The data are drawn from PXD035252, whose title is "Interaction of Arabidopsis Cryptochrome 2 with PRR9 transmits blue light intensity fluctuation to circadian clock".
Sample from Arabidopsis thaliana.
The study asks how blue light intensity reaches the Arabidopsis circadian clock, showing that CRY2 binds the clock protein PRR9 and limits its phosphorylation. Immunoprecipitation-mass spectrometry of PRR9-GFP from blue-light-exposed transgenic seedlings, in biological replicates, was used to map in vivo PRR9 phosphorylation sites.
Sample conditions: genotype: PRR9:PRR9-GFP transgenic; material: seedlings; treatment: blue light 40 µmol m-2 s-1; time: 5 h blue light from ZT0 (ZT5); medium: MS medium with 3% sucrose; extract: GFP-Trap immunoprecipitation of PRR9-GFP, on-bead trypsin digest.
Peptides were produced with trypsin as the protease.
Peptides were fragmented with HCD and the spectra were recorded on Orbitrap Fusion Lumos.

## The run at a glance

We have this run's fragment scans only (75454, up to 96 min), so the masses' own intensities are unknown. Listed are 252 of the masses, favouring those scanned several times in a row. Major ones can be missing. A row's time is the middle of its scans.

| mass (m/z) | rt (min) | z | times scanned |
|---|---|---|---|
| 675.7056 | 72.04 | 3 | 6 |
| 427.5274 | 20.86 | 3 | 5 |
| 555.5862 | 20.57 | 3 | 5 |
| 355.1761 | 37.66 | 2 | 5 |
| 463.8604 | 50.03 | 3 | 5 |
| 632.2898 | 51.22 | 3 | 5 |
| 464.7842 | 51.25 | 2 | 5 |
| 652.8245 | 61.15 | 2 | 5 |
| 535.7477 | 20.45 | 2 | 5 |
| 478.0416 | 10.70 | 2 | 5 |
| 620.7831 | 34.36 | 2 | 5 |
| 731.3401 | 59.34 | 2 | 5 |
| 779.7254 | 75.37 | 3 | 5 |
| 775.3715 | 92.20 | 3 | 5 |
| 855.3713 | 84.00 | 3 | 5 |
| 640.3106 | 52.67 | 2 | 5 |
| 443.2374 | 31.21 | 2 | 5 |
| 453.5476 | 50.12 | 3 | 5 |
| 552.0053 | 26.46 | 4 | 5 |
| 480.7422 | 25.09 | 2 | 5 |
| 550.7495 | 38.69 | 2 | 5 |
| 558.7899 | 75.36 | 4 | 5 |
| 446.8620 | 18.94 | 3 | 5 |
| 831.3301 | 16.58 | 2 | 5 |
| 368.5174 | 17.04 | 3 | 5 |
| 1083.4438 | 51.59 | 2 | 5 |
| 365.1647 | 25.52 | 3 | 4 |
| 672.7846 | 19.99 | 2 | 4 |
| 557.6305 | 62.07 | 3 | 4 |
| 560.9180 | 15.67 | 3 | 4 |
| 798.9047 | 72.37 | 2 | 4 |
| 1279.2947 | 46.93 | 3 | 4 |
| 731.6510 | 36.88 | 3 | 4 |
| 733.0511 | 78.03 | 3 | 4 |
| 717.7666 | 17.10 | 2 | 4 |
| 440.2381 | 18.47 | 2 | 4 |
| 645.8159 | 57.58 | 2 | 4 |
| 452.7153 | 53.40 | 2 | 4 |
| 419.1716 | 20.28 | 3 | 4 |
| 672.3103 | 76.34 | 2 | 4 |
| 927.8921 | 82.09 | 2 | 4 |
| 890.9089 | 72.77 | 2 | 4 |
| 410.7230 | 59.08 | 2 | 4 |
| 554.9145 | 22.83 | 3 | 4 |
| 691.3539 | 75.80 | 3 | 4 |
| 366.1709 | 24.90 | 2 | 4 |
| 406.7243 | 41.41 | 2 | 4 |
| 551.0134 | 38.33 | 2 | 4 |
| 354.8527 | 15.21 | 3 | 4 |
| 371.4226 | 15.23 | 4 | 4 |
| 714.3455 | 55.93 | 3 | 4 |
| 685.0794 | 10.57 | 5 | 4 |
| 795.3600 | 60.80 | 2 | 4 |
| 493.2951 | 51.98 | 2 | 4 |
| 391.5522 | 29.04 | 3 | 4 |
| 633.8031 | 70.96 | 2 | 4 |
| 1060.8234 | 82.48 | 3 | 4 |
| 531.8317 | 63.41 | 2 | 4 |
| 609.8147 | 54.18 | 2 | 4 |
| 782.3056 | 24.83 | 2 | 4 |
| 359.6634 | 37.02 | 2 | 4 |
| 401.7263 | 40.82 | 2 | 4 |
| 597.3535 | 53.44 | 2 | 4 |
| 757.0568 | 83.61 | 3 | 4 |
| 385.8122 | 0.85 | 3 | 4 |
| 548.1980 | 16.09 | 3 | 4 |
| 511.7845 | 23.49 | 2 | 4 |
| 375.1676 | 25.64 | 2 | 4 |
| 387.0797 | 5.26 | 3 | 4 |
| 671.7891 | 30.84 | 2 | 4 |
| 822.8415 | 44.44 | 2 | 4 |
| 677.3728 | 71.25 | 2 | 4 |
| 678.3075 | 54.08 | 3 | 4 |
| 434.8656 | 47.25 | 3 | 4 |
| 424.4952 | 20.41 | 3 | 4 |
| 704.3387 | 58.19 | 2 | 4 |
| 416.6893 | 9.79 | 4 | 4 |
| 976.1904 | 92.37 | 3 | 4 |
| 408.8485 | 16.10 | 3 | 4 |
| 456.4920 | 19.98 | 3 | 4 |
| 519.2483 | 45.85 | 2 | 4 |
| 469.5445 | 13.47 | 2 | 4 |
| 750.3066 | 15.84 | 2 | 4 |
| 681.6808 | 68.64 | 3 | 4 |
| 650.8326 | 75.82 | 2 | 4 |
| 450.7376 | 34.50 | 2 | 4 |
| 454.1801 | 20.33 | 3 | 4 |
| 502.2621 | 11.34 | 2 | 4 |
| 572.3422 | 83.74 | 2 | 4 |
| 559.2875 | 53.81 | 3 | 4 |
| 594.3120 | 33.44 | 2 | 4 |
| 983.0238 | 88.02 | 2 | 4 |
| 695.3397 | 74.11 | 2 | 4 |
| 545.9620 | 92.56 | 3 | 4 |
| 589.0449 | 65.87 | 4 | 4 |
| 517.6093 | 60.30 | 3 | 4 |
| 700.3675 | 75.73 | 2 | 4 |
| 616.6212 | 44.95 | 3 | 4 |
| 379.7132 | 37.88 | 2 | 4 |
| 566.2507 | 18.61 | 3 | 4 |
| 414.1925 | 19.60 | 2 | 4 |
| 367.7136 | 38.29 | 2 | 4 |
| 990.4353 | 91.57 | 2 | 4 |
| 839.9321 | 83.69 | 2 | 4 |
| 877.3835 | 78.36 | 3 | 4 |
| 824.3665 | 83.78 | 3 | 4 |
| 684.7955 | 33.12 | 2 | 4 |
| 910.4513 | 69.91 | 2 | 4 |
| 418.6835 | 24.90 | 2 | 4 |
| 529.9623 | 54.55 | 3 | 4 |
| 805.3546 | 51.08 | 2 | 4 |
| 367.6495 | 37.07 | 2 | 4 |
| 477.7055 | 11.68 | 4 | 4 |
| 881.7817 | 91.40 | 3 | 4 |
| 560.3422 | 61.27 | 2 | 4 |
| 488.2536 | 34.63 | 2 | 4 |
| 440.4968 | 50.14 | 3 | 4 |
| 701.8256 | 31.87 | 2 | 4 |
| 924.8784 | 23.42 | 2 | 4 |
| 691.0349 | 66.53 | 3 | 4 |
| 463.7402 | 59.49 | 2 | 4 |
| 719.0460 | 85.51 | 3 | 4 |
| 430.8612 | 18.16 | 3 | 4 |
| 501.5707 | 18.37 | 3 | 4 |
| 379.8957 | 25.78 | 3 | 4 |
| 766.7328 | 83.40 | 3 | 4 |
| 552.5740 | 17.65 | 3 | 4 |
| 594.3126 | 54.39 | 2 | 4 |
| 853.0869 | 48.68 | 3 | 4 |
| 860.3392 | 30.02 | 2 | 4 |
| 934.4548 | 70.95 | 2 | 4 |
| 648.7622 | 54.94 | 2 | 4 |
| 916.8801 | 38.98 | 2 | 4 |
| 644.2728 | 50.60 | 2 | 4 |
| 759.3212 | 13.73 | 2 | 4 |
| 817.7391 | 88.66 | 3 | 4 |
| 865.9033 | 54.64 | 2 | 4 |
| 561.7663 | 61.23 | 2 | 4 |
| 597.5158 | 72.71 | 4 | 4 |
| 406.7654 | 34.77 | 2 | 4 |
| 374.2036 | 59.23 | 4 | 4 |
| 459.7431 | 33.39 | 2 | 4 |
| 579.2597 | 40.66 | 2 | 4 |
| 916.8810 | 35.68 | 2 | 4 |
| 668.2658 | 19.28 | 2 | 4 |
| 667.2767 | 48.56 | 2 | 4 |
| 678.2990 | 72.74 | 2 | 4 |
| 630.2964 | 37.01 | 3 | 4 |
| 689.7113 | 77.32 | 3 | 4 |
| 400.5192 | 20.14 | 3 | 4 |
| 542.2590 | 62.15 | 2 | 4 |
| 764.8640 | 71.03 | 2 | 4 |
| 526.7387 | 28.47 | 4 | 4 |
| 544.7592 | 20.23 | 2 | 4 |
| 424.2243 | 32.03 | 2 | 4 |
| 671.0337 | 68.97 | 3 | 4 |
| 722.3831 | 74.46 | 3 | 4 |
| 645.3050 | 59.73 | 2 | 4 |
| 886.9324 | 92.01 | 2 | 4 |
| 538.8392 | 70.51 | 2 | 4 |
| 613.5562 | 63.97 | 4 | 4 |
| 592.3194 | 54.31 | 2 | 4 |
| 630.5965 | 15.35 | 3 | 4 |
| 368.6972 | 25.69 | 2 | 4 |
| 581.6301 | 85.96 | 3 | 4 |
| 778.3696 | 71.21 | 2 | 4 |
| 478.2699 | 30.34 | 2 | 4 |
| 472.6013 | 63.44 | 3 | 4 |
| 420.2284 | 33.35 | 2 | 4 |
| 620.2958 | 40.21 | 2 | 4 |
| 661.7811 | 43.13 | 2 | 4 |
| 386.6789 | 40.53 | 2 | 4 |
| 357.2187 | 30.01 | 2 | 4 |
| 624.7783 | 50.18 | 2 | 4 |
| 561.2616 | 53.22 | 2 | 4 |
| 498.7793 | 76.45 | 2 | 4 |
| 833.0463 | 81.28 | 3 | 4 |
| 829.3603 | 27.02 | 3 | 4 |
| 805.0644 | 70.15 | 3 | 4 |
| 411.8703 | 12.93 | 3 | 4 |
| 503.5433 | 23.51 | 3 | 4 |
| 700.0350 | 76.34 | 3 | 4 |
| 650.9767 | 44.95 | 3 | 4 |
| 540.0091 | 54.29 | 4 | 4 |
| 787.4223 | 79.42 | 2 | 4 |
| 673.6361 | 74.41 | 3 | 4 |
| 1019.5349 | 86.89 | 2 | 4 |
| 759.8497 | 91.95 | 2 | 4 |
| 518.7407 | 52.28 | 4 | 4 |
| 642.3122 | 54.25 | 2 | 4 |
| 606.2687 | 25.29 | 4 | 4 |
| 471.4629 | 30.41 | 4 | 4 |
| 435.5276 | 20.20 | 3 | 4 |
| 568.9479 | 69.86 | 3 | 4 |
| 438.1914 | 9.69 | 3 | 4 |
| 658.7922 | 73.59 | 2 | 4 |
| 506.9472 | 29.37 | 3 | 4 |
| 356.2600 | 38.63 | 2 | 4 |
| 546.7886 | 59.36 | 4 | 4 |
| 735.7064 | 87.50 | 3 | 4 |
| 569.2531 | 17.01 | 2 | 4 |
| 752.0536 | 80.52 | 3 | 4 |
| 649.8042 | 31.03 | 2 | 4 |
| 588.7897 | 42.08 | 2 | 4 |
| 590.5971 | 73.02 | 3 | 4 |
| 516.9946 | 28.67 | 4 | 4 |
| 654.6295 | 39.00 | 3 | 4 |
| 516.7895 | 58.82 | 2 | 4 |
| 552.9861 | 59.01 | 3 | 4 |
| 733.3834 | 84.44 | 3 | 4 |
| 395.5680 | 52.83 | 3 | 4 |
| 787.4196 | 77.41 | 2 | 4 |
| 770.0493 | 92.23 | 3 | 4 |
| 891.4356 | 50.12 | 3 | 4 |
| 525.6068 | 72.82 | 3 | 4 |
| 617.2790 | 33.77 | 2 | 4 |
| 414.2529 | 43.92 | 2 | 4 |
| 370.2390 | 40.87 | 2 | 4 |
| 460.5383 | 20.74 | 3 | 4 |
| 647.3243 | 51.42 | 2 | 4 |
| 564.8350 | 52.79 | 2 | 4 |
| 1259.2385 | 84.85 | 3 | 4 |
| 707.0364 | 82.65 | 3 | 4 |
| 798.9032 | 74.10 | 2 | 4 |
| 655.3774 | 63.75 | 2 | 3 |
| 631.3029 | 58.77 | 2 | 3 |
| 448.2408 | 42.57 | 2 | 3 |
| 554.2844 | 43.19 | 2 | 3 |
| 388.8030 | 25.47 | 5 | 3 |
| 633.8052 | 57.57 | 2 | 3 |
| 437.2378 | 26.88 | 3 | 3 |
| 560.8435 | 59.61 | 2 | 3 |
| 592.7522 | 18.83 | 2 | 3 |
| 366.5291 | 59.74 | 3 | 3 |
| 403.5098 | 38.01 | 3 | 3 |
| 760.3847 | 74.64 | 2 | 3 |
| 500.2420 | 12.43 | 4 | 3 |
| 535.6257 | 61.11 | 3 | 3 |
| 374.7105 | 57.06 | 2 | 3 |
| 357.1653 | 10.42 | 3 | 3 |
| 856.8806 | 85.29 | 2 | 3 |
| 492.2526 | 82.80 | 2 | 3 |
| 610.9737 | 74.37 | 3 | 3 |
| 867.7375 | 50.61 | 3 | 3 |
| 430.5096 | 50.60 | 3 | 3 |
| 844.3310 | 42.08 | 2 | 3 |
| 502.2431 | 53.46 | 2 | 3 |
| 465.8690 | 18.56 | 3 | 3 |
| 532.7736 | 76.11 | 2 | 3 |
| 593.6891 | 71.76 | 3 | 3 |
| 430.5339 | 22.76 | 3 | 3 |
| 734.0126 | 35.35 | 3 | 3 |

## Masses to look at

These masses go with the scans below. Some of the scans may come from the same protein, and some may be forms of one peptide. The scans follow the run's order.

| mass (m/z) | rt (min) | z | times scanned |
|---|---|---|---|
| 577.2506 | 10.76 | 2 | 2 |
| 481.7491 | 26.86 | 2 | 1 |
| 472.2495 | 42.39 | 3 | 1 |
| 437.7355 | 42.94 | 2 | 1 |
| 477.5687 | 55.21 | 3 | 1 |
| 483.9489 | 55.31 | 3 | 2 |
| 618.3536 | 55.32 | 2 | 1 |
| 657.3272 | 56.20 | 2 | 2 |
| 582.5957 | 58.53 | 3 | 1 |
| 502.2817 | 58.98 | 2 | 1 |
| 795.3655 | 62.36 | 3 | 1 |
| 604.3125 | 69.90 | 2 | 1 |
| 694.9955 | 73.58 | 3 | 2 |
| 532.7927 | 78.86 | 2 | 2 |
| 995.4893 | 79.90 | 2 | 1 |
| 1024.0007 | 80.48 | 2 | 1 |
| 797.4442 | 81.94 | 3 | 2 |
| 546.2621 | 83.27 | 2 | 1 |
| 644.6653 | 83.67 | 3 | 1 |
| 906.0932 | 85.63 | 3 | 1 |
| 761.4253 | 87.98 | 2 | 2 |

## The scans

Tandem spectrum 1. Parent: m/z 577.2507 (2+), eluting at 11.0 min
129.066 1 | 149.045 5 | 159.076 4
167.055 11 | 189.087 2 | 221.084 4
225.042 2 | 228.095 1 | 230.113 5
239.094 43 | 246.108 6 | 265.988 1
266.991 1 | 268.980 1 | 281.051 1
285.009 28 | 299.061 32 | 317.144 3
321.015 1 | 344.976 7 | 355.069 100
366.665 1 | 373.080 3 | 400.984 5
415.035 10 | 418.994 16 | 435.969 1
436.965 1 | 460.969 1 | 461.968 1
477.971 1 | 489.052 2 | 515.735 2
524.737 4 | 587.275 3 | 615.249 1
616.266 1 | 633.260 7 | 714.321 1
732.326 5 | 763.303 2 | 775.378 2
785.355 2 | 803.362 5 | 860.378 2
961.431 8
Peptide: no confident match

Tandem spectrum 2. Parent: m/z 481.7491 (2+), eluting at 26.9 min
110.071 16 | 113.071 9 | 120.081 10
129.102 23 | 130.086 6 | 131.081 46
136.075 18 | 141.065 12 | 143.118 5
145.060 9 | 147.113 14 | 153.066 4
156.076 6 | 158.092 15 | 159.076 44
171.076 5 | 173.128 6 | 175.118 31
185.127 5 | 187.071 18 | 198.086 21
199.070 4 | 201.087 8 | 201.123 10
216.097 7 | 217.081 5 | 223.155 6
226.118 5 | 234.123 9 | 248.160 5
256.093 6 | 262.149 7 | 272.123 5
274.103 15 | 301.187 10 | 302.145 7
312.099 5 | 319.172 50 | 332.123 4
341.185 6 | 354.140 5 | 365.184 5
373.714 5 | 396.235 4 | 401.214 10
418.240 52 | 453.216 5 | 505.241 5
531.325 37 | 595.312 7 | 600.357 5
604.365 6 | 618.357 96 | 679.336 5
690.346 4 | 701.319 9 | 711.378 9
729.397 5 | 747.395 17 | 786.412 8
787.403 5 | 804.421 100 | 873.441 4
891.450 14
Peptide: ASGESLVGSR
Estimated probability: 99%
From: Sister chromatid cohesion protein PDS5 homolog C (PDS5C, Q8GUP3)
Peaks accounted for: 804.421 -> y8, 618.357 -> y6, 418.240 -> y4, 319.172 -> y3, 131.081 -> a2, 159.076 -> b2, 531.325 -> y5, 175.118 -> y1, 198.086 -> b3-H2O, 187.071 -> internal GE, 747.395 -> y7, 274.103 -> internal SGE, 158.092 -> y1-NH3, 891.450 -> y9, 141.065 -> b2-H2O, 201.123 -> internal SL, 401.214 -> y4-NH3, 145.060 -> internal SG, 786.412 -> y8-H2O, 216.097 -> b3, 262.149 -> y2, 302.145 -> y3-NH3, 256.093 -> internal SGE-H2O, 173.128 -> internal SL-CO, 217.081 -> internal ES, 787.403 -> y8-NH3, 873.441 -> y9-H2O, 199.070 -> internal ES-H2O

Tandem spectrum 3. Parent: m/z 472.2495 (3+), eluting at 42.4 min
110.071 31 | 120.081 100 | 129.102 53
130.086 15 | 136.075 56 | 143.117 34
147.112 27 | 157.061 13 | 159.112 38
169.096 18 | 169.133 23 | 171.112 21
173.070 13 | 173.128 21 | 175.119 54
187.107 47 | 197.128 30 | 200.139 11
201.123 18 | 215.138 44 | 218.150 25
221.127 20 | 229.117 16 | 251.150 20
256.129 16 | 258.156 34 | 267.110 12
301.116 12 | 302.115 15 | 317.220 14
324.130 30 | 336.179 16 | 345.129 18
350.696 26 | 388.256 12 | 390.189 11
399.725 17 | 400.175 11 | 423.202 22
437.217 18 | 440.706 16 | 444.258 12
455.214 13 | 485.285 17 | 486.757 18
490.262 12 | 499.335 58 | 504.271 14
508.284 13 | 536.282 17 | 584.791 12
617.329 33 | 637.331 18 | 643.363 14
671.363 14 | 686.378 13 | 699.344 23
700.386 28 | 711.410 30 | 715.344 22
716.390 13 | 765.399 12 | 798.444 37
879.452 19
Peptide: VADHIYVGGDAVAK
Estimated probability: 99%
From: Protein-tyrosine-phosphatase MKP1 (MKP1, Q9C5S1)
Peaks accounted for: 136.075 -> immonium Y, 129.102 -> y1-H2O, 159.112 -> y3++, 143.117 -> a2, 617.329 -> y7, 110.071 -> immonium H, 324.130 -> internal ADH, 147.112 -> y1, 218.150 -> y2, 699.344 -> b6, 423.202 -> b4, 171.112 -> b2, 879.452 -> y9, 201.123 -> y2-NH3, 437.217 -> internal ADHI, 536.282 -> b5, 130.086 -> y1-NH3, 317.220 -> y3, 508.284 -> a5, 716.390 -> y8, 388.256 -> y4, 301.116 -> internal GGDA, 200.139 -> y2-H2O

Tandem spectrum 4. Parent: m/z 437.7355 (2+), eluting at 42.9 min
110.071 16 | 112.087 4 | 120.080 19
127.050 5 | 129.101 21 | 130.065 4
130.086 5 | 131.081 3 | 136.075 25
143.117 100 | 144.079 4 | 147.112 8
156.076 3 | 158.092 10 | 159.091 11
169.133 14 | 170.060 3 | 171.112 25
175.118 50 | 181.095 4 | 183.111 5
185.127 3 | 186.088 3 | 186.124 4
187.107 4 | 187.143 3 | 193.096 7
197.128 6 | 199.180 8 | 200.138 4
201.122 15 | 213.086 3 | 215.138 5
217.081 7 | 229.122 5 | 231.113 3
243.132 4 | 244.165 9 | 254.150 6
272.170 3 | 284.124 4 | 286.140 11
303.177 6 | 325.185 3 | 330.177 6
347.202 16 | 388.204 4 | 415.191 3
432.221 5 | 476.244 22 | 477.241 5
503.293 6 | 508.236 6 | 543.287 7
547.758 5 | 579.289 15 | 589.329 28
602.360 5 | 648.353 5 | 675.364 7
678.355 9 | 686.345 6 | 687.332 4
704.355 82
Peptide: GIDLETAR
Estimated probability: 99%
From: Protein ABCI7, chloroplastic (ABCI7, Q9LQK7)
Peaks accounted for: 143.117 -> a2, 704.355 -> y6, 175.118 -> y1, 589.329 -> y5, 171.112 -> b2, 476.244 -> y4, 347.202 -> y3, 286.140 -> b3, 158.092 -> y1-NH3, 330.177 -> y3-NH3, 686.345 -> y6-H2O, 215.138 -> internal LE-CO, 112.087 -> immonium R-NH3, 243.132 -> internal LE, 687.332 -> y6-NH3

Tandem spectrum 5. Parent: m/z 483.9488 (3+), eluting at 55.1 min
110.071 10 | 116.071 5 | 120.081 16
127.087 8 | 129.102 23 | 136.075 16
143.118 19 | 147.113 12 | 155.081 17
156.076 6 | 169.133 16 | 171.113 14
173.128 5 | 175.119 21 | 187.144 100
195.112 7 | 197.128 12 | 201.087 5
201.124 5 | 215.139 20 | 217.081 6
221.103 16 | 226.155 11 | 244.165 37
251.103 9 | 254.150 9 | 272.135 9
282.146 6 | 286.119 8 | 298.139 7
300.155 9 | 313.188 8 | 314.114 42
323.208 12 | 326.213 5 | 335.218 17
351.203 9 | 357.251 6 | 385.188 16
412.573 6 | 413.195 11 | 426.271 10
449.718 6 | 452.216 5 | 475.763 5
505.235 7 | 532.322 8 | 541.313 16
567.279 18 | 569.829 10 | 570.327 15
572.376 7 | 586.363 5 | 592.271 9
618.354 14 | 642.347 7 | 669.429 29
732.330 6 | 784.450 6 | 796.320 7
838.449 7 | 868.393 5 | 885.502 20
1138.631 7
Peptide: TLPGPVTDPSKLPK
Estimated probability: 99%
From: Glutamine synthetase cytosolic isozyme 1-2 (GLN1-2, Q8LCE1) (or a close relative)
Peaks accounted for: 187.144 -> a2, 244.165 -> y2, 669.429 -> y6, 129.102 -> y1-H2O, 885.502 -> y8, 215.139 -> b2, 567.279 -> internal PGPVTD, 155.081 -> internal PG, 335.218 -> y6++, 541.313 -> y10++, 618.354 -> y12++, 147.113 -> y1, 197.128 -> b2-H2O, 226.155 -> y2-H2O, 426.271 -> internal PSKL, 569.829 -> y11++, 254.150 -> internal GPV, 351.203 -> b4-H2O, 127.087 -> internal PG-CO, 313.188 -> internal PSK, 572.376 -> y5, 357.251 -> y3, 784.450 -> y7, 412.573 -> y12+++, 217.081 -> internal TD, 201.124 -> internal VT, 326.213 -> y6-H2O++, 173.128 -> internal VT-CO

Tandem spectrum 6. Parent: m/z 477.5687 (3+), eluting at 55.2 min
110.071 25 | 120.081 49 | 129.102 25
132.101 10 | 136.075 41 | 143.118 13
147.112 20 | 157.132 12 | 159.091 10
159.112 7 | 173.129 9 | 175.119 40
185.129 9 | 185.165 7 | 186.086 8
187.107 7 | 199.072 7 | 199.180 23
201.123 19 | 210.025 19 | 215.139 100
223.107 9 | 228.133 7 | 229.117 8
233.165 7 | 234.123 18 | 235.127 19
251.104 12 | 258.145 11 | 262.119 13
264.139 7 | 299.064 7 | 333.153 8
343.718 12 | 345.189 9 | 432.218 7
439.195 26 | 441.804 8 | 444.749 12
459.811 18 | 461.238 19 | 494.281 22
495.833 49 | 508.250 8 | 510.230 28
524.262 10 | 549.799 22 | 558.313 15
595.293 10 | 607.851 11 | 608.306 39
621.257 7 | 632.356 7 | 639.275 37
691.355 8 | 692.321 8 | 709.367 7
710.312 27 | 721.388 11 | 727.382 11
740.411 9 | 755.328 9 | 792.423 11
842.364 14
Peptide: HTEAAEALFNAEK
Estimated probability: 99%
From: Alpha-glucan phosphorylase 1 (PHS1, Q9LIB2)
Peaks accounted for: 120.081 -> immonium F, 608.306 -> y5, 639.275 -> b6, 510.230 -> b5, 710.312 -> b7, 439.195 -> b4, 129.102 -> y1-H2O, 110.071 -> immonium H, 147.112 -> y1, 461.238 -> y4, 721.388 -> y6, 258.145 -> y2-H2O, 792.423 -> y7, 621.257 -> b6-H2O

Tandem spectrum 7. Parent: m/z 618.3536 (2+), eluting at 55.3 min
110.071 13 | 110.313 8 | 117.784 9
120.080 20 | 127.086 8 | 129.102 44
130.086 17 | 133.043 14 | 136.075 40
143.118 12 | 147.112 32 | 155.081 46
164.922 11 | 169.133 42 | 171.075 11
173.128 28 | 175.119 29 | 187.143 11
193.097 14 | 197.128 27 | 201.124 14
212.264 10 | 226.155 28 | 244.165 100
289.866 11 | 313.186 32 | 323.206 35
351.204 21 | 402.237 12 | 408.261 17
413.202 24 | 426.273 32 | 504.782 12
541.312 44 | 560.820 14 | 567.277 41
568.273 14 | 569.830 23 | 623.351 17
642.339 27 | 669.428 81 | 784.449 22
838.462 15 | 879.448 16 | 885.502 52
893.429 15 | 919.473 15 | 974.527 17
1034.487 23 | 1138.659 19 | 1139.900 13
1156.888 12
Relative to scan 5, the neutral mass is about 214.13 Da lighter. Recurring here: that scan's y1, y2, y6, y7, y8, y10++ and y11++.
Peptide: PGPVTDPSKLPK
Estimated probability: 99%
From: Glutamine synthetase cytosolic isozyme 1-2 (GLN1-2, Q8LCE1) (or a close relative)
Peaks accounted for: 244.165 -> y2, 669.428 -> y6, 885.502 -> y8, 155.081 -> b2, 541.312 -> y10++, 129.102 -> y1-H2O, 169.133 -> internal PV-CO, 567.277 -> b6, 323.206 -> a4, 426.273 -> internal PSKL, 147.112 -> y1, 313.186 -> internal PSK, 173.128 -> internal VT-CO, 226.155 -> y2-H2O, 197.128 -> internal PV, 413.202 -> internal PVTD, 569.830 -> y11++, 784.449 -> y7, 351.204 -> b4, 1138.659 -> y11, 130.086 -> y1-NH3, 974.527 -> b10-H2O, 879.448 -> b9, 201.124 -> internal VT, 560.820 -> y11-H2O++, 127.086 -> a2

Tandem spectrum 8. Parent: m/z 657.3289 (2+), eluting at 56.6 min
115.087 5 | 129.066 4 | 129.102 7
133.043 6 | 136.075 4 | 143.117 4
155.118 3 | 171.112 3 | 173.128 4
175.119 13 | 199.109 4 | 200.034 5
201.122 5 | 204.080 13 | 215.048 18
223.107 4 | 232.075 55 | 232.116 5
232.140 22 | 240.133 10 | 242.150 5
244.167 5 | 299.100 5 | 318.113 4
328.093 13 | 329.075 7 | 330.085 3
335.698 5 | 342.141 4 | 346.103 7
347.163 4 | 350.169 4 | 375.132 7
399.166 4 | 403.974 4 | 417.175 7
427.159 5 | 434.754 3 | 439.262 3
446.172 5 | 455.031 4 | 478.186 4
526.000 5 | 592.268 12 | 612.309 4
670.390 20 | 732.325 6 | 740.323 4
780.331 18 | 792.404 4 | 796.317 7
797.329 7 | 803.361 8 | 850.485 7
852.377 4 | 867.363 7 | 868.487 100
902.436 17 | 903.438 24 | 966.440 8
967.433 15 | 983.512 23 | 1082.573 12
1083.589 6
Peptide: AC(+57.02)VDPTPIIDGR
Estimated probability: 99%
From: F9H16.14 protein (F9H16.14, Q9SYP9)
Peaks accounted for: 868.487 -> y8, 232.075 -> b2, 983.512 -> y9, 232.140 -> y2, 670.390 -> y6, 204.080 -> a2, 175.119 -> y1, 1082.573 -> y10, 850.485 -> y8-H2O, 375.132 -> internal C(+57.02)VD, 133.043 -> immonium C(cam), 446.172 -> b4, 335.698 -> y6++, 199.109 -> internal PT, 347.163 -> y3, 434.754 -> y8++, 171.112 -> internal PT-CO

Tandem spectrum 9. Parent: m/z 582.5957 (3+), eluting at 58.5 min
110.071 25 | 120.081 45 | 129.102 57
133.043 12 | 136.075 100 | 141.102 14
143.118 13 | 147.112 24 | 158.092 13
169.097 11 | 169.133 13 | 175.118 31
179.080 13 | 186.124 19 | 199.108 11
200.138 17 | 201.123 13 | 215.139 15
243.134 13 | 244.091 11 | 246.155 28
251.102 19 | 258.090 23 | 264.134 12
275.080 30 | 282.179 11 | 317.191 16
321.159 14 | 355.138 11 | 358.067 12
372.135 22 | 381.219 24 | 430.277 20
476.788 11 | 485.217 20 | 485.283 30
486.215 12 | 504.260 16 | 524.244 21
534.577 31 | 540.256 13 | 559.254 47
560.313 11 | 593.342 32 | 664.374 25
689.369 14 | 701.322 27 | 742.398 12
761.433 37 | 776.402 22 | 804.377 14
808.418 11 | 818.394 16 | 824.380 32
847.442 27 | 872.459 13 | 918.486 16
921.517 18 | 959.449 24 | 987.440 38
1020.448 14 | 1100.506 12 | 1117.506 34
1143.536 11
Peptide: GSPC(+57.02)NIPTDYHWGNK
Estimated probability: 90%
From: Proline-rich extensin-like family protein (AXX17_At2g40630, A0A178VNN8)
Peaks accounted for: 136.075 -> immonium Y, 129.102 -> y1-H2O, 559.254 -> y9++, 1117.506 -> y9, 534.577 -> y13+++, 110.071 -> immonium H, 147.112 -> y1, 372.135 -> internal PC(+57.02)N, 485.217 -> internal PC(+57.02)NI, 504.260 -> y4, 804.377 -> y6, 321.159 -> y5++, 1020.448 -> y8, 133.043 -> immonium C(cam)

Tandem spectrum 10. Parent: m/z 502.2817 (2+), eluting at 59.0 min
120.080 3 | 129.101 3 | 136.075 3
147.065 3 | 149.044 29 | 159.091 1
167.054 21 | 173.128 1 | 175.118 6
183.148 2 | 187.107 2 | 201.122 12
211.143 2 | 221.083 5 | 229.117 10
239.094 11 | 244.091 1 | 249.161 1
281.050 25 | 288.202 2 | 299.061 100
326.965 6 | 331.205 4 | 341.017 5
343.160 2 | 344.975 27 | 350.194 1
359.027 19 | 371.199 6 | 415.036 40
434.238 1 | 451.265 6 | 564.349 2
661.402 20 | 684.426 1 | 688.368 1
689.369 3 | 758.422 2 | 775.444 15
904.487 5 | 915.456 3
Peptide: VENPIYLR
Estimated probability: 99%
From: Protein ABCI7, chloroplastic (ABCI7, Q9LQK7)
Peaks accounted for: 661.402 -> y5, 775.444 -> y6, 201.122 -> a2, 229.117 -> b2, 451.265 -> y3, 175.118 -> y1, 904.487 -> y7, 331.205 -> y5++, 136.075 -> immonium Y, 758.422 -> y6-NH3, 564.349 -> y4, 288.202 -> y2, 343.160 -> b3, 434.238 -> y3-NH3

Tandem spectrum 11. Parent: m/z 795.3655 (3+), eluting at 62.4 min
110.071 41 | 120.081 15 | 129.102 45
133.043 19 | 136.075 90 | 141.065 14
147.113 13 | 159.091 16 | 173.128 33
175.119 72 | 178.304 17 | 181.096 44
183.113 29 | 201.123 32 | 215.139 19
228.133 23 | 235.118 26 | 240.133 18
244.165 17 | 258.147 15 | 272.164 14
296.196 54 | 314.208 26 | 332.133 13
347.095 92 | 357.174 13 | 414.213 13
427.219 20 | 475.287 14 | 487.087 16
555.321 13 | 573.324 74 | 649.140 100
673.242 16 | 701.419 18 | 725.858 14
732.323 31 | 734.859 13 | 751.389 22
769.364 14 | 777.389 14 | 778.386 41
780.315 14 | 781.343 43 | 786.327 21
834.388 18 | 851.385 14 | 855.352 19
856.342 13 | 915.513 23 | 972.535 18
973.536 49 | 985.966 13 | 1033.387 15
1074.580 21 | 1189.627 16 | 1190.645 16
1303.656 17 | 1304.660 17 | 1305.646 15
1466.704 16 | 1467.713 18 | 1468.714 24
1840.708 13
Peptide: HPDYC(+57.02)ISC(+57.02)YSSVDVKPSIEK
Estimated probability: 90%
From: FLUCTUATING-LIGHT-ACCLIMATION protein 1, chloroplastic (FLAP1, Q8RWI0)
Peaks accounted for: 136.075 -> immonium Y, 573.324 -> y5, 129.102 -> y1-H2O, 110.071 -> immonium H, 235.118 -> b2, 915.513 -> y8, 786.327 -> b6, 427.219 -> internal PSIE, 133.043 -> immonium C(cam), 855.352 -> b7-H2O, 701.419 -> y6, 673.242 -> b5, 1033.387 -> b8, 258.147 -> y2-H2O, 332.133 -> b3-H2O, 147.113 -> y1

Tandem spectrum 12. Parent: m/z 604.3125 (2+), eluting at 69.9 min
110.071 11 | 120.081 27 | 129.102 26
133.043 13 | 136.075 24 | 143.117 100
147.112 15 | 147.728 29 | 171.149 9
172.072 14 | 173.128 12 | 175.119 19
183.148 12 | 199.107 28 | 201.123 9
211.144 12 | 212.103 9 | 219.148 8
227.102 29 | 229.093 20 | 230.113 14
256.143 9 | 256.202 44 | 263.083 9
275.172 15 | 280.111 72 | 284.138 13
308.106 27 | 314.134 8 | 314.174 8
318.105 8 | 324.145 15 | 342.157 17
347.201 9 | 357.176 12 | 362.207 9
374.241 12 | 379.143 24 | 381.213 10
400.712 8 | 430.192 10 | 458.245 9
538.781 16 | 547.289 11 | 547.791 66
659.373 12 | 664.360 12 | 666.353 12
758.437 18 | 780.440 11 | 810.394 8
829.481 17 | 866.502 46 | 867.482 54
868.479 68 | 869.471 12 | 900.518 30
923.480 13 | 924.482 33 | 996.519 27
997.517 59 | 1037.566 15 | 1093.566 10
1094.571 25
Peptide: C(+57.02)FAAVDAVVGAK
Estimated probability: 99%
From: Glutathione S-transferase U13 (GSTU13, Q9FUS6)
Peaks accounted for: 280.111 -> a2, 900.518 -> y10, 120.081 -> immonium F, 308.106 -> b2, 129.102 -> y1-H2O, 379.143 -> b3, 758.437 -> y8, 829.481 -> y9, 147.112 -> y1, 275.172 -> y3, 133.043 -> a1, 357.176 -> internal AAVD, 659.373 -> y7, 374.241 -> y4, 201.123 -> y2-NH3

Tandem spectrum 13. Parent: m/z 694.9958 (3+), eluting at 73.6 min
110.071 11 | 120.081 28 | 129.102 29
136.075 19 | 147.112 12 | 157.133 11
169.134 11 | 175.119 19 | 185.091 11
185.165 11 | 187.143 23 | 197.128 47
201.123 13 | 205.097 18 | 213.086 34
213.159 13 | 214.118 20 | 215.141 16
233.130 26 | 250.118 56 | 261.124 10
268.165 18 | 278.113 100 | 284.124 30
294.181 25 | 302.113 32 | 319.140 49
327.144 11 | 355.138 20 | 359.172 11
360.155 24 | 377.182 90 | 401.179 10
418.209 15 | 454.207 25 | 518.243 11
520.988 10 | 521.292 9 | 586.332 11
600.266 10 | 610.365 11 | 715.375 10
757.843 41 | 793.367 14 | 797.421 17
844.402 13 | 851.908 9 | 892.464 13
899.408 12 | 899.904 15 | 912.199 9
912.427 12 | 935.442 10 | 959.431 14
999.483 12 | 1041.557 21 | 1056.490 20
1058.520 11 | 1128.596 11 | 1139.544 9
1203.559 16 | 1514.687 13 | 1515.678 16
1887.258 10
Peptide: ITAPDAPYDDDQMKEVFK
Estimated probability: 90%
From: Sister chromatid cohesion protein PDS5 homolog C (PDS5C, Q8GUP3)
Peaks accounted for: 197.128 -> y3++, 757.843 -> y12++, 284.124 -> internal APD, 129.102 -> y1-H2O, 120.081 -> immonium F, 294.181 -> y2, 187.143 -> a2, 136.075 -> immonium Y, 268.165 -> b3-H2O, 215.141 -> b2, 1515.678 -> y12 iso1, 899.904 -> y15++ iso1, 793.367 -> y13++, 892.464 -> y7-NH3, 1514.687 -> y12, 147.112 -> y1, 899.408 -> y15++, 1139.544 -> y9

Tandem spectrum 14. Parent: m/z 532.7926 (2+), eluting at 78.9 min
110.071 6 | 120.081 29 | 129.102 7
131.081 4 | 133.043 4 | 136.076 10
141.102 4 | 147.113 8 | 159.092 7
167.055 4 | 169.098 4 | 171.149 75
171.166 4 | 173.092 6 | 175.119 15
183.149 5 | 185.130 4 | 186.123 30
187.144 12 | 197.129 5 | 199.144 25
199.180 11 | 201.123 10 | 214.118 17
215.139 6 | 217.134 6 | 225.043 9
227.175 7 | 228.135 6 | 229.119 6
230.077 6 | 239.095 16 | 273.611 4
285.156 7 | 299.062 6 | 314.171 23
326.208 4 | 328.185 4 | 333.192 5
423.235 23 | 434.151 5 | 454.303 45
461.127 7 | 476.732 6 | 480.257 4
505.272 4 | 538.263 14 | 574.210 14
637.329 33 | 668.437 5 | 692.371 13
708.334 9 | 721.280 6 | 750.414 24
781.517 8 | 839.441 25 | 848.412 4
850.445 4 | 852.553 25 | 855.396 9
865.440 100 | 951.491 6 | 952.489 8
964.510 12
Peptide: VVDIVDTFR selected as M+1
Estimated probability: 90%
Peaks accounted for: 865.440 -> y7, 171.149 -> a2, 637.329 -> y5, 120.081 -> immonium F, 199.144 -> b2, 750.414 -> y6, 314.171 -> b3, 423.235 -> y3, 175.119 -> y1, 538.263 -> y4, 964.510 -> y8, 201.123 -> internal DI-CO, 229.119 -> internal DI, 328.185 -> internal VDI, 848.412 -> y7-NH3
Further peaks fit a co-eluting peptide: NVALTIPPLK, charge 2, m/z 533.34; its peaks: 147.113 -> y1, 214.118 -> b2, 285.156 -> b3, 454.303 -> y4, 668.437 -> y6, 781.517 -> y7, 852.553 -> y8

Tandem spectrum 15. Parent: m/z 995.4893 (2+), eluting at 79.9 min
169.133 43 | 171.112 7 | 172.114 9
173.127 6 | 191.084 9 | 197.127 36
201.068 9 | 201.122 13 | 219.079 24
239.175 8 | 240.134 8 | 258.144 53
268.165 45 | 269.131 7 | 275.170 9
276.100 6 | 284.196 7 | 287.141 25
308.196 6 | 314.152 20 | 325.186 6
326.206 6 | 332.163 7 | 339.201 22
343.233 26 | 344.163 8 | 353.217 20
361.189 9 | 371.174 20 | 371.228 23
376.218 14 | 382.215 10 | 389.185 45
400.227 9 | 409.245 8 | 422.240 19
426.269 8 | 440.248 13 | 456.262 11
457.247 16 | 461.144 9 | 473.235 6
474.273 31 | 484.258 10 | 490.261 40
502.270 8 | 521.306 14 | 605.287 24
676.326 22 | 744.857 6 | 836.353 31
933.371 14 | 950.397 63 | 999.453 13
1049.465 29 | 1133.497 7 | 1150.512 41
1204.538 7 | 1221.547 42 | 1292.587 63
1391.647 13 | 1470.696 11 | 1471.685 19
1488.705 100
Peptide: MSLGLPVAATVNC(+57.02)ADNTGAK
Estimated probability: 99%
From: Large ribosomal subunit protein uL14x/uL14z/uL14y (RPL23A, P49690)
Peaks accounted for: 1488.705 -> y15, 950.397 -> y9, 1292.587 -> y13, 258.144 -> y3-NH3, 389.185 -> b4, 268.165 -> internal GLP, 169.133 -> internal PV-CO, 1221.547 -> y12, 1150.512 -> y11, 490.261 -> y5, 197.127 -> internal PV, 836.353 -> y8, 474.273 -> a5, 1049.465 -> y10, 605.287 -> y6, 219.079 -> b2, 371.228 -> internal SLGL, 339.201 -> internal PVAA, 676.326 -> y7, 314.152 -> b3-H2O, 371.174 -> b4-H2O, 1471.685 -> y15-NH3, 376.218 -> y4, 933.371 -> y9-NH3, 201.122 -> y2-NH3, 1391.647 -> y14, 440.248 -> internal PVAAT, 1470.696 -> y15-H2O, 484.258 -> b5-H2O, 201.068 -> b2-H2O, 191.084 -> a2, 461.144 -> internal NC(+57.02)AD, 275.170 -> y3, 361.189 -> a4, 502.270 -> b5, 332.163 -> b3, 171.112 -> internal LG, 284.196 -> internal LGL, 473.235 -> y5-NH3, 744.857 -> y15++

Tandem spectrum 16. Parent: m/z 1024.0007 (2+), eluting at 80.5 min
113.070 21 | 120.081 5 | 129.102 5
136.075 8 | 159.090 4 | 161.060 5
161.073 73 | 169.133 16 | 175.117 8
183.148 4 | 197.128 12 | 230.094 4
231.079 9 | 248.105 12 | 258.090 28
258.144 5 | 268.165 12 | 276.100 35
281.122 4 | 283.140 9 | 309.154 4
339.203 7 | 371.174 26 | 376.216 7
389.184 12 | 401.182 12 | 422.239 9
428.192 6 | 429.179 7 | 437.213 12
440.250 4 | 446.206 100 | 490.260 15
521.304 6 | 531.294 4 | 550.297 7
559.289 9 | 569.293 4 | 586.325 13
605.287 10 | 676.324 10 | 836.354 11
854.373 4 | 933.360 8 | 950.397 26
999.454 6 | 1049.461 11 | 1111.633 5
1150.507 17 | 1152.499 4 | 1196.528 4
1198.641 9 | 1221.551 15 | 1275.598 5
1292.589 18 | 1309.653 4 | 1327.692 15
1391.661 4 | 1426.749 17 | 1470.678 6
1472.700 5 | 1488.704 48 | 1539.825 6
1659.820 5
Compared with scan 15, the neutral mass is about 57.02 Da heavier. Shared peaks include scan 15's y8, y9, y10, y11, y12, y13, y14 and y15. Moved by the same mass: scan 15's b2 to 276.100, b3 to 389.184, b4 to 446.206, b5 to 559.289.
Peptide: (+57.02)-MSLGLPVAATVNC(+57.02)ADNTGAK
Estimated probability: 65%
Close rivals: M(+57.02)SLGLPVAATVNC(+57.02)ADNTGAK - 5%; anything else - 30%
From: Large ribosomal subunit protein uL14x/uL14z/uL14y (RPL23A, P49690), if the peptide is right
Peaks accounted for (first sequence): 446.206 -> b4, 161.073 -> a1, 1488.704 -> y15, 276.100 -> b2, 258.090 -> b2-H2O, 950.397 -> y9, 371.174 -> b3-H2O, 1292.589 -> y13, 1150.507 -> y11, 169.133 -> internal PV-CO, 1221.551 -> y12, 490.260 -> y5, 268.165 -> internal GLP, 197.128 -> internal PV, 248.105 -> a2, 389.184 -> b3, 836.354 -> y8, 1049.461 -> y10, 676.324 -> y7, 605.287 -> y6, 559.289 -> b5, 376.216 -> y4, 339.203 -> internal PVAA, 428.192 -> b4-H2O, 258.144 -> y3-NH3, 129.102 -> y1-H2O, 440.250 -> internal PVAAT, 1391.661 -> y14, 531.294 -> a5

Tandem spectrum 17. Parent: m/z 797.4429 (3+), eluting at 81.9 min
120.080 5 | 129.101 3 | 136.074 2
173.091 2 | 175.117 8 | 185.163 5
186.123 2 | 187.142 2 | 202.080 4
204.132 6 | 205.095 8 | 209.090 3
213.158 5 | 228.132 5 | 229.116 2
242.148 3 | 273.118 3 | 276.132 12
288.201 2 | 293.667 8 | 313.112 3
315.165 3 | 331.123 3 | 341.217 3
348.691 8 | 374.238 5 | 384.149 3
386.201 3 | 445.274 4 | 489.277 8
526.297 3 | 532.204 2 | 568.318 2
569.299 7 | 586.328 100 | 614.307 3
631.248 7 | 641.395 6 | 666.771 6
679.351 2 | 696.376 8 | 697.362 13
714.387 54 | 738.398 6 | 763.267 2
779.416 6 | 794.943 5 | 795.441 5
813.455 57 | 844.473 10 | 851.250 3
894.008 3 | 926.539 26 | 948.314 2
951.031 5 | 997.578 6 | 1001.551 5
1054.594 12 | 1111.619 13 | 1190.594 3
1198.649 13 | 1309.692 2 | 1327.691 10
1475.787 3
Peptide: FGALTNVVIPRPSPNGEPVAGLGK
Estimated probability: 90%
From: Splicing factor U2af large subunit A (U2AF65A, O23212)
Peaks accounted for: 276.132 -> b3, 844.473 -> y17++, 205.095 -> b2, 204.132 -> y2, 738.398 -> y15++, 641.395 -> y7, 795.441 -> y16++ iso1, 120.080 -> immonium F, 374.238 -> y4, 794.943 -> y16++, 951.031 -> y19++, 1001.551 -> y20++, 445.274 -> y5, 894.008 -> y18++, 129.101 -> y1-H2O, 1475.787 -> y15, 186.123 -> y2-H2O

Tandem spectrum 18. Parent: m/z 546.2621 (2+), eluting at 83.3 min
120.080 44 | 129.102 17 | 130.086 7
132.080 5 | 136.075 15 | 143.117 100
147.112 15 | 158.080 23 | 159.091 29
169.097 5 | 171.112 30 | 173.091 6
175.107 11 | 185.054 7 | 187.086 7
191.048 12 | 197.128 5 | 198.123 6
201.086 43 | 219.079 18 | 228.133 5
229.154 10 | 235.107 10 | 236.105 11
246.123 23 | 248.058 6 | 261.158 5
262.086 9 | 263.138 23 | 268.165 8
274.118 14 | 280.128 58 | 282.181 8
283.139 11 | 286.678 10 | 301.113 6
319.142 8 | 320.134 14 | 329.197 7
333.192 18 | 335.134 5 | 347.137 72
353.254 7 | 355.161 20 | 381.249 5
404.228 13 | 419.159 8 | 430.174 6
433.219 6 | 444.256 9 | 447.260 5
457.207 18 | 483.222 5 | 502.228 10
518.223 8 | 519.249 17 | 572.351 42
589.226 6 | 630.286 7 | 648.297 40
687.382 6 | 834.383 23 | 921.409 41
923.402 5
Peptide: GLSWEDAWK
Estimated probability: 99%
From: Alpha-glucan phosphorylase 1 (PHS1, Q9LIB2)
Peaks accounted for: 143.117 -> a2, 921.409 -> y7, 648.297 -> y5, 171.112 -> b2, 159.091 -> immonium W, 834.383 -> y6, 333.192 -> y2, 129.102 -> y1-H2O, 519.249 -> y4, 147.112 -> y1, 404.228 -> y3, 502.228 -> y4-NH3, 630.286 -> y5-H2O, 130.086 -> y1-NH3

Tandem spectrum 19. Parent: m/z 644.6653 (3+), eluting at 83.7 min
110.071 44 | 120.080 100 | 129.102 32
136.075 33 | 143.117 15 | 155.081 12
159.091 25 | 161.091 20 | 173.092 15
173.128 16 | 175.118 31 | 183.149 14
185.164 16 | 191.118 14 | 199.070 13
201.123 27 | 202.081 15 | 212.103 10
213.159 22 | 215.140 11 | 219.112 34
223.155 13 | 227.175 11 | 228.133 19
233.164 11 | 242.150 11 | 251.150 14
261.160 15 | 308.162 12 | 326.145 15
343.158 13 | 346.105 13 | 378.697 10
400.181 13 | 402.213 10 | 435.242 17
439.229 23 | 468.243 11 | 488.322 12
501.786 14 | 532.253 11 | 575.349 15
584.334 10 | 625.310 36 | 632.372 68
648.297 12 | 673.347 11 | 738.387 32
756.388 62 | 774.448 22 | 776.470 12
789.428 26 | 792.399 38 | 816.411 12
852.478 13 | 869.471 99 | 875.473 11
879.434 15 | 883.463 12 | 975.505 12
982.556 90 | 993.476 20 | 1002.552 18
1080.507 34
Peptide: TSHLWILSGGSC(+57.02)GSSLIR selected as M+1
Estimated probability: 99%
From: DNA-directed RNA polymerase subunit beta'' (rpoC2, P56764)
Peaks accounted for: 632.372 -> y6, 110.071 -> immonium H, 792.399 -> y7, 625.310 -> b5, 1080.507 -> y11, 738.387 -> b6, 175.118 -> y1, 159.091 -> immonium W, 439.229 -> b4, 993.476 -> y10, 161.091 -> a2, 202.081 -> internal SGG, 326.145 -> b3, 575.349 -> y5, 879.434 -> y8, 488.322 -> y4

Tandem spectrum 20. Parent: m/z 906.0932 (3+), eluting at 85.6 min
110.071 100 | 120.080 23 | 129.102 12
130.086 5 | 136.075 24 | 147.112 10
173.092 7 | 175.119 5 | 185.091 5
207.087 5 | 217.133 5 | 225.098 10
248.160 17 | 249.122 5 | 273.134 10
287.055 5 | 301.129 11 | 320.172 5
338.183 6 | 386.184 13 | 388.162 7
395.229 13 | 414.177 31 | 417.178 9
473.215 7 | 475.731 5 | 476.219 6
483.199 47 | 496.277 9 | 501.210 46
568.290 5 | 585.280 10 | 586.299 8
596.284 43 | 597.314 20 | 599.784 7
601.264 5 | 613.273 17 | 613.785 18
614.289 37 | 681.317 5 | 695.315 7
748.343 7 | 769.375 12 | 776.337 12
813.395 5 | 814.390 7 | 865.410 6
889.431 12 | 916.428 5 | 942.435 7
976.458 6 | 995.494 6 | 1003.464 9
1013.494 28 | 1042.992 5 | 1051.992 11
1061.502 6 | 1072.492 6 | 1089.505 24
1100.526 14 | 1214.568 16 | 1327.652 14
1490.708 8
Peptide: (+42.01)-AYHSIPSSGFHYLNSPFGDTTFTK
Estimated probability: 99%
From: F9H16.14 protein (F9H16.14, Q9SYP9)
Peaks accounted for: 110.071 -> immonium H, 483.199 -> b4-H2O, 501.210 -> b4, 596.284 -> b5-H2O, 614.289 -> b5, 414.177 -> b3, 1013.494 -> y9, 1089.505 -> b10, 136.075 -> immonium Y, 120.080 -> immonium F, 613.785 -> b11++, 248.160 -> y2, 613.273 -> internal PSSGFH, 1214.568 -> y11, 1100.526 -> y10, 1327.652 -> y12, 395.229 -> y3, 386.184 -> a3, 769.375 -> y7, 129.102 -> y1-H2O, 1051.992 -> y19++, 301.129 -> internal YH, 225.098 -> internal HS, 147.112 -> y1, 273.134 -> internal YH-CO, 1003.464 -> y18++, 496.277 -> y4, 417.178 -> internal PFGD, 1490.708 -> y13, 586.299 -> a5, 814.390 -> y14++, 942.435 -> b9, 473.215 -> a4, 388.162 -> internal YHS, 695.315 -> b12++, 1061.502 -> a10, 995.494 -> y9-H2O, 338.183 -> internal HSI, 130.086 -> y1-NH3, 916.428 -> y8, 1042.992 -> y19-H2O++, 207.087 -> internal HS-H2O, 185.091 -> internal PS, 249.122 -> a2, 320.172 -> internal HSI-H2O

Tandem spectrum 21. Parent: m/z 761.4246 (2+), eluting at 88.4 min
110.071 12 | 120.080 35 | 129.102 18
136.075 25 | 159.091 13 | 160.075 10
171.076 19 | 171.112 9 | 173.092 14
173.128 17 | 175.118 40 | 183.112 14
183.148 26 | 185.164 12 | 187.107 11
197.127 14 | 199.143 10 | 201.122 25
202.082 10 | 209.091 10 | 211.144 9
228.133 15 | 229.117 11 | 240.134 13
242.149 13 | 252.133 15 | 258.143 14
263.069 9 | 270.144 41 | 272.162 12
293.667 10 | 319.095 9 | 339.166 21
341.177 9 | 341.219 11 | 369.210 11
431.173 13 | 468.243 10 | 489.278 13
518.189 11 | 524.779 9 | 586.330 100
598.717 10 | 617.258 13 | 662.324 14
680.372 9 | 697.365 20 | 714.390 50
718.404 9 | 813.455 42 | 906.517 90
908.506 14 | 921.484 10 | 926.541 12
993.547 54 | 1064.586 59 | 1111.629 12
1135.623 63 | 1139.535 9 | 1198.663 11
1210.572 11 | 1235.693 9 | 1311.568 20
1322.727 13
Peptide: VTSVAASPGFIFLGR
Estimated probability: 90%
From: Nuclear pore complex protein NUP160 (NUP160, Q9C811)
Peaks accounted for: 906.517 -> y8, 1135.623 -> y11, 1064.586 -> y10, 993.547 -> y9, 270.144 -> b3-H2O, 175.118 -> y1, 120.080 -> immonium F, 201.122 -> b2, 173.128 -> a2, 183.112 -> b2-H2O, 258.143 -> internal SVA, 242.149 -> internal VAA, 240.134 -> internal SVA-H2O, 369.210 -> b4-H2O

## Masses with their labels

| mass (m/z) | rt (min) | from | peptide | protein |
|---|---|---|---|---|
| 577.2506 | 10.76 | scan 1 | unknown | - |
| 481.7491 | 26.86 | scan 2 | ASGESLVGSR | PDS5C |
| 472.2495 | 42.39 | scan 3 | VADHIYVGGDAVAK | MKP1 |
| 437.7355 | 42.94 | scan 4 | GIDLETAR | ABCI7 |
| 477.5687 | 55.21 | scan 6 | HTEAAEALFNAEK | PHS1 |
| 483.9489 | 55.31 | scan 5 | TLPGPVTDPSKLPK | GLN1-2 (or a close relative) |
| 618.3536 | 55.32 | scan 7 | PGPVTDPSKLPK | GLN1-2 (or a close relative) |
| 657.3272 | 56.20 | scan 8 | AC(+57.02)VDPTPIIDGR | F9H16.14 |
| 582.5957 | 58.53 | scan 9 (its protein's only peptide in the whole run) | GSPC(+57.02)NIPTDYHWGNK | Proline-rich extensin-like family protein (A0A178VNN8) (rests on one peptide) |
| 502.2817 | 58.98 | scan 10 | VENPIYLR | ABCI7 |
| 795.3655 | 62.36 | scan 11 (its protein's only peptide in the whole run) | HPDYC(+57.02)ISC(+57.02)YSSVDVKPSIEK | FLAP1 (rests on one peptide) |
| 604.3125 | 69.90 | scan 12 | C(+57.02)FAAVDAVVGAK | GSTU13 |
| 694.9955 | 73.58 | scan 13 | ITAPDAPYDDDQMKEVFK | PDS5C |
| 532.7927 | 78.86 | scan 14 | VVDIVDTFR selected as M+1 | - |
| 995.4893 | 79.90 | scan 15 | MSLGLPVAATVNC(+57.02)ADNTGAK | RPL23A |
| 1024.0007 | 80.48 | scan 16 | (+57.02)-MSLGLPVAATVNC(+57.02)ADNTGAK (uncertain) | RPL23A, if the peptide is right |
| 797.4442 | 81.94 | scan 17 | FGALTNVVIPRPSPNGEPVAGLGK | U2AF65A |
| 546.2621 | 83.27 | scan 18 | GLSWEDAWK | PHS1 |
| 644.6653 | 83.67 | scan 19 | TSHLWILSGGSC(+57.02)GSSLIR selected as M+1 | rpoC2 |
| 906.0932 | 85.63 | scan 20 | (+42.01)-AYHSIPSSGFHYLNSPFGDTTFTK | F9H16.14 |
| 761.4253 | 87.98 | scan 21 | VTSVAASPGFIFLGR | NUP160 |

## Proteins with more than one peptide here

- Scans 2 and 13: 2 peptides of Sister chromatid cohesion protein PDS5 homolog C (PDS5C, Q8GUP3). These scans cover residues 89-106 and 603-612 of its 873 residues.
- Scans 4 and 10: 2 peptides of Protein ABCI7, chloroplastic (ABCI7, Q9LQK7). These scans cover residues 200-207 and 436-443 of its 475 residues.
- Scans 5 and 7: 2 peptides of Glutamine synthetase cytosolic isozyme 1-2 (GLN1-2, Q8LCE1). These scans cover residues 39-52 of its 356 residues. Each could also come from a close relative.
- Scans 6 and 18: 2 peptides of Alpha-glucan phosphorylase 1 (PHS1, Q9LIB2). These scans cover residues 333-345 and 424-432 of its 962 residues.
- Scans 8 and 20: 2 peptides of F9H16.14 protein (F9H16.14, Q9SYP9). These scans cover residues 2-25 and 81-92 of its 288 residues.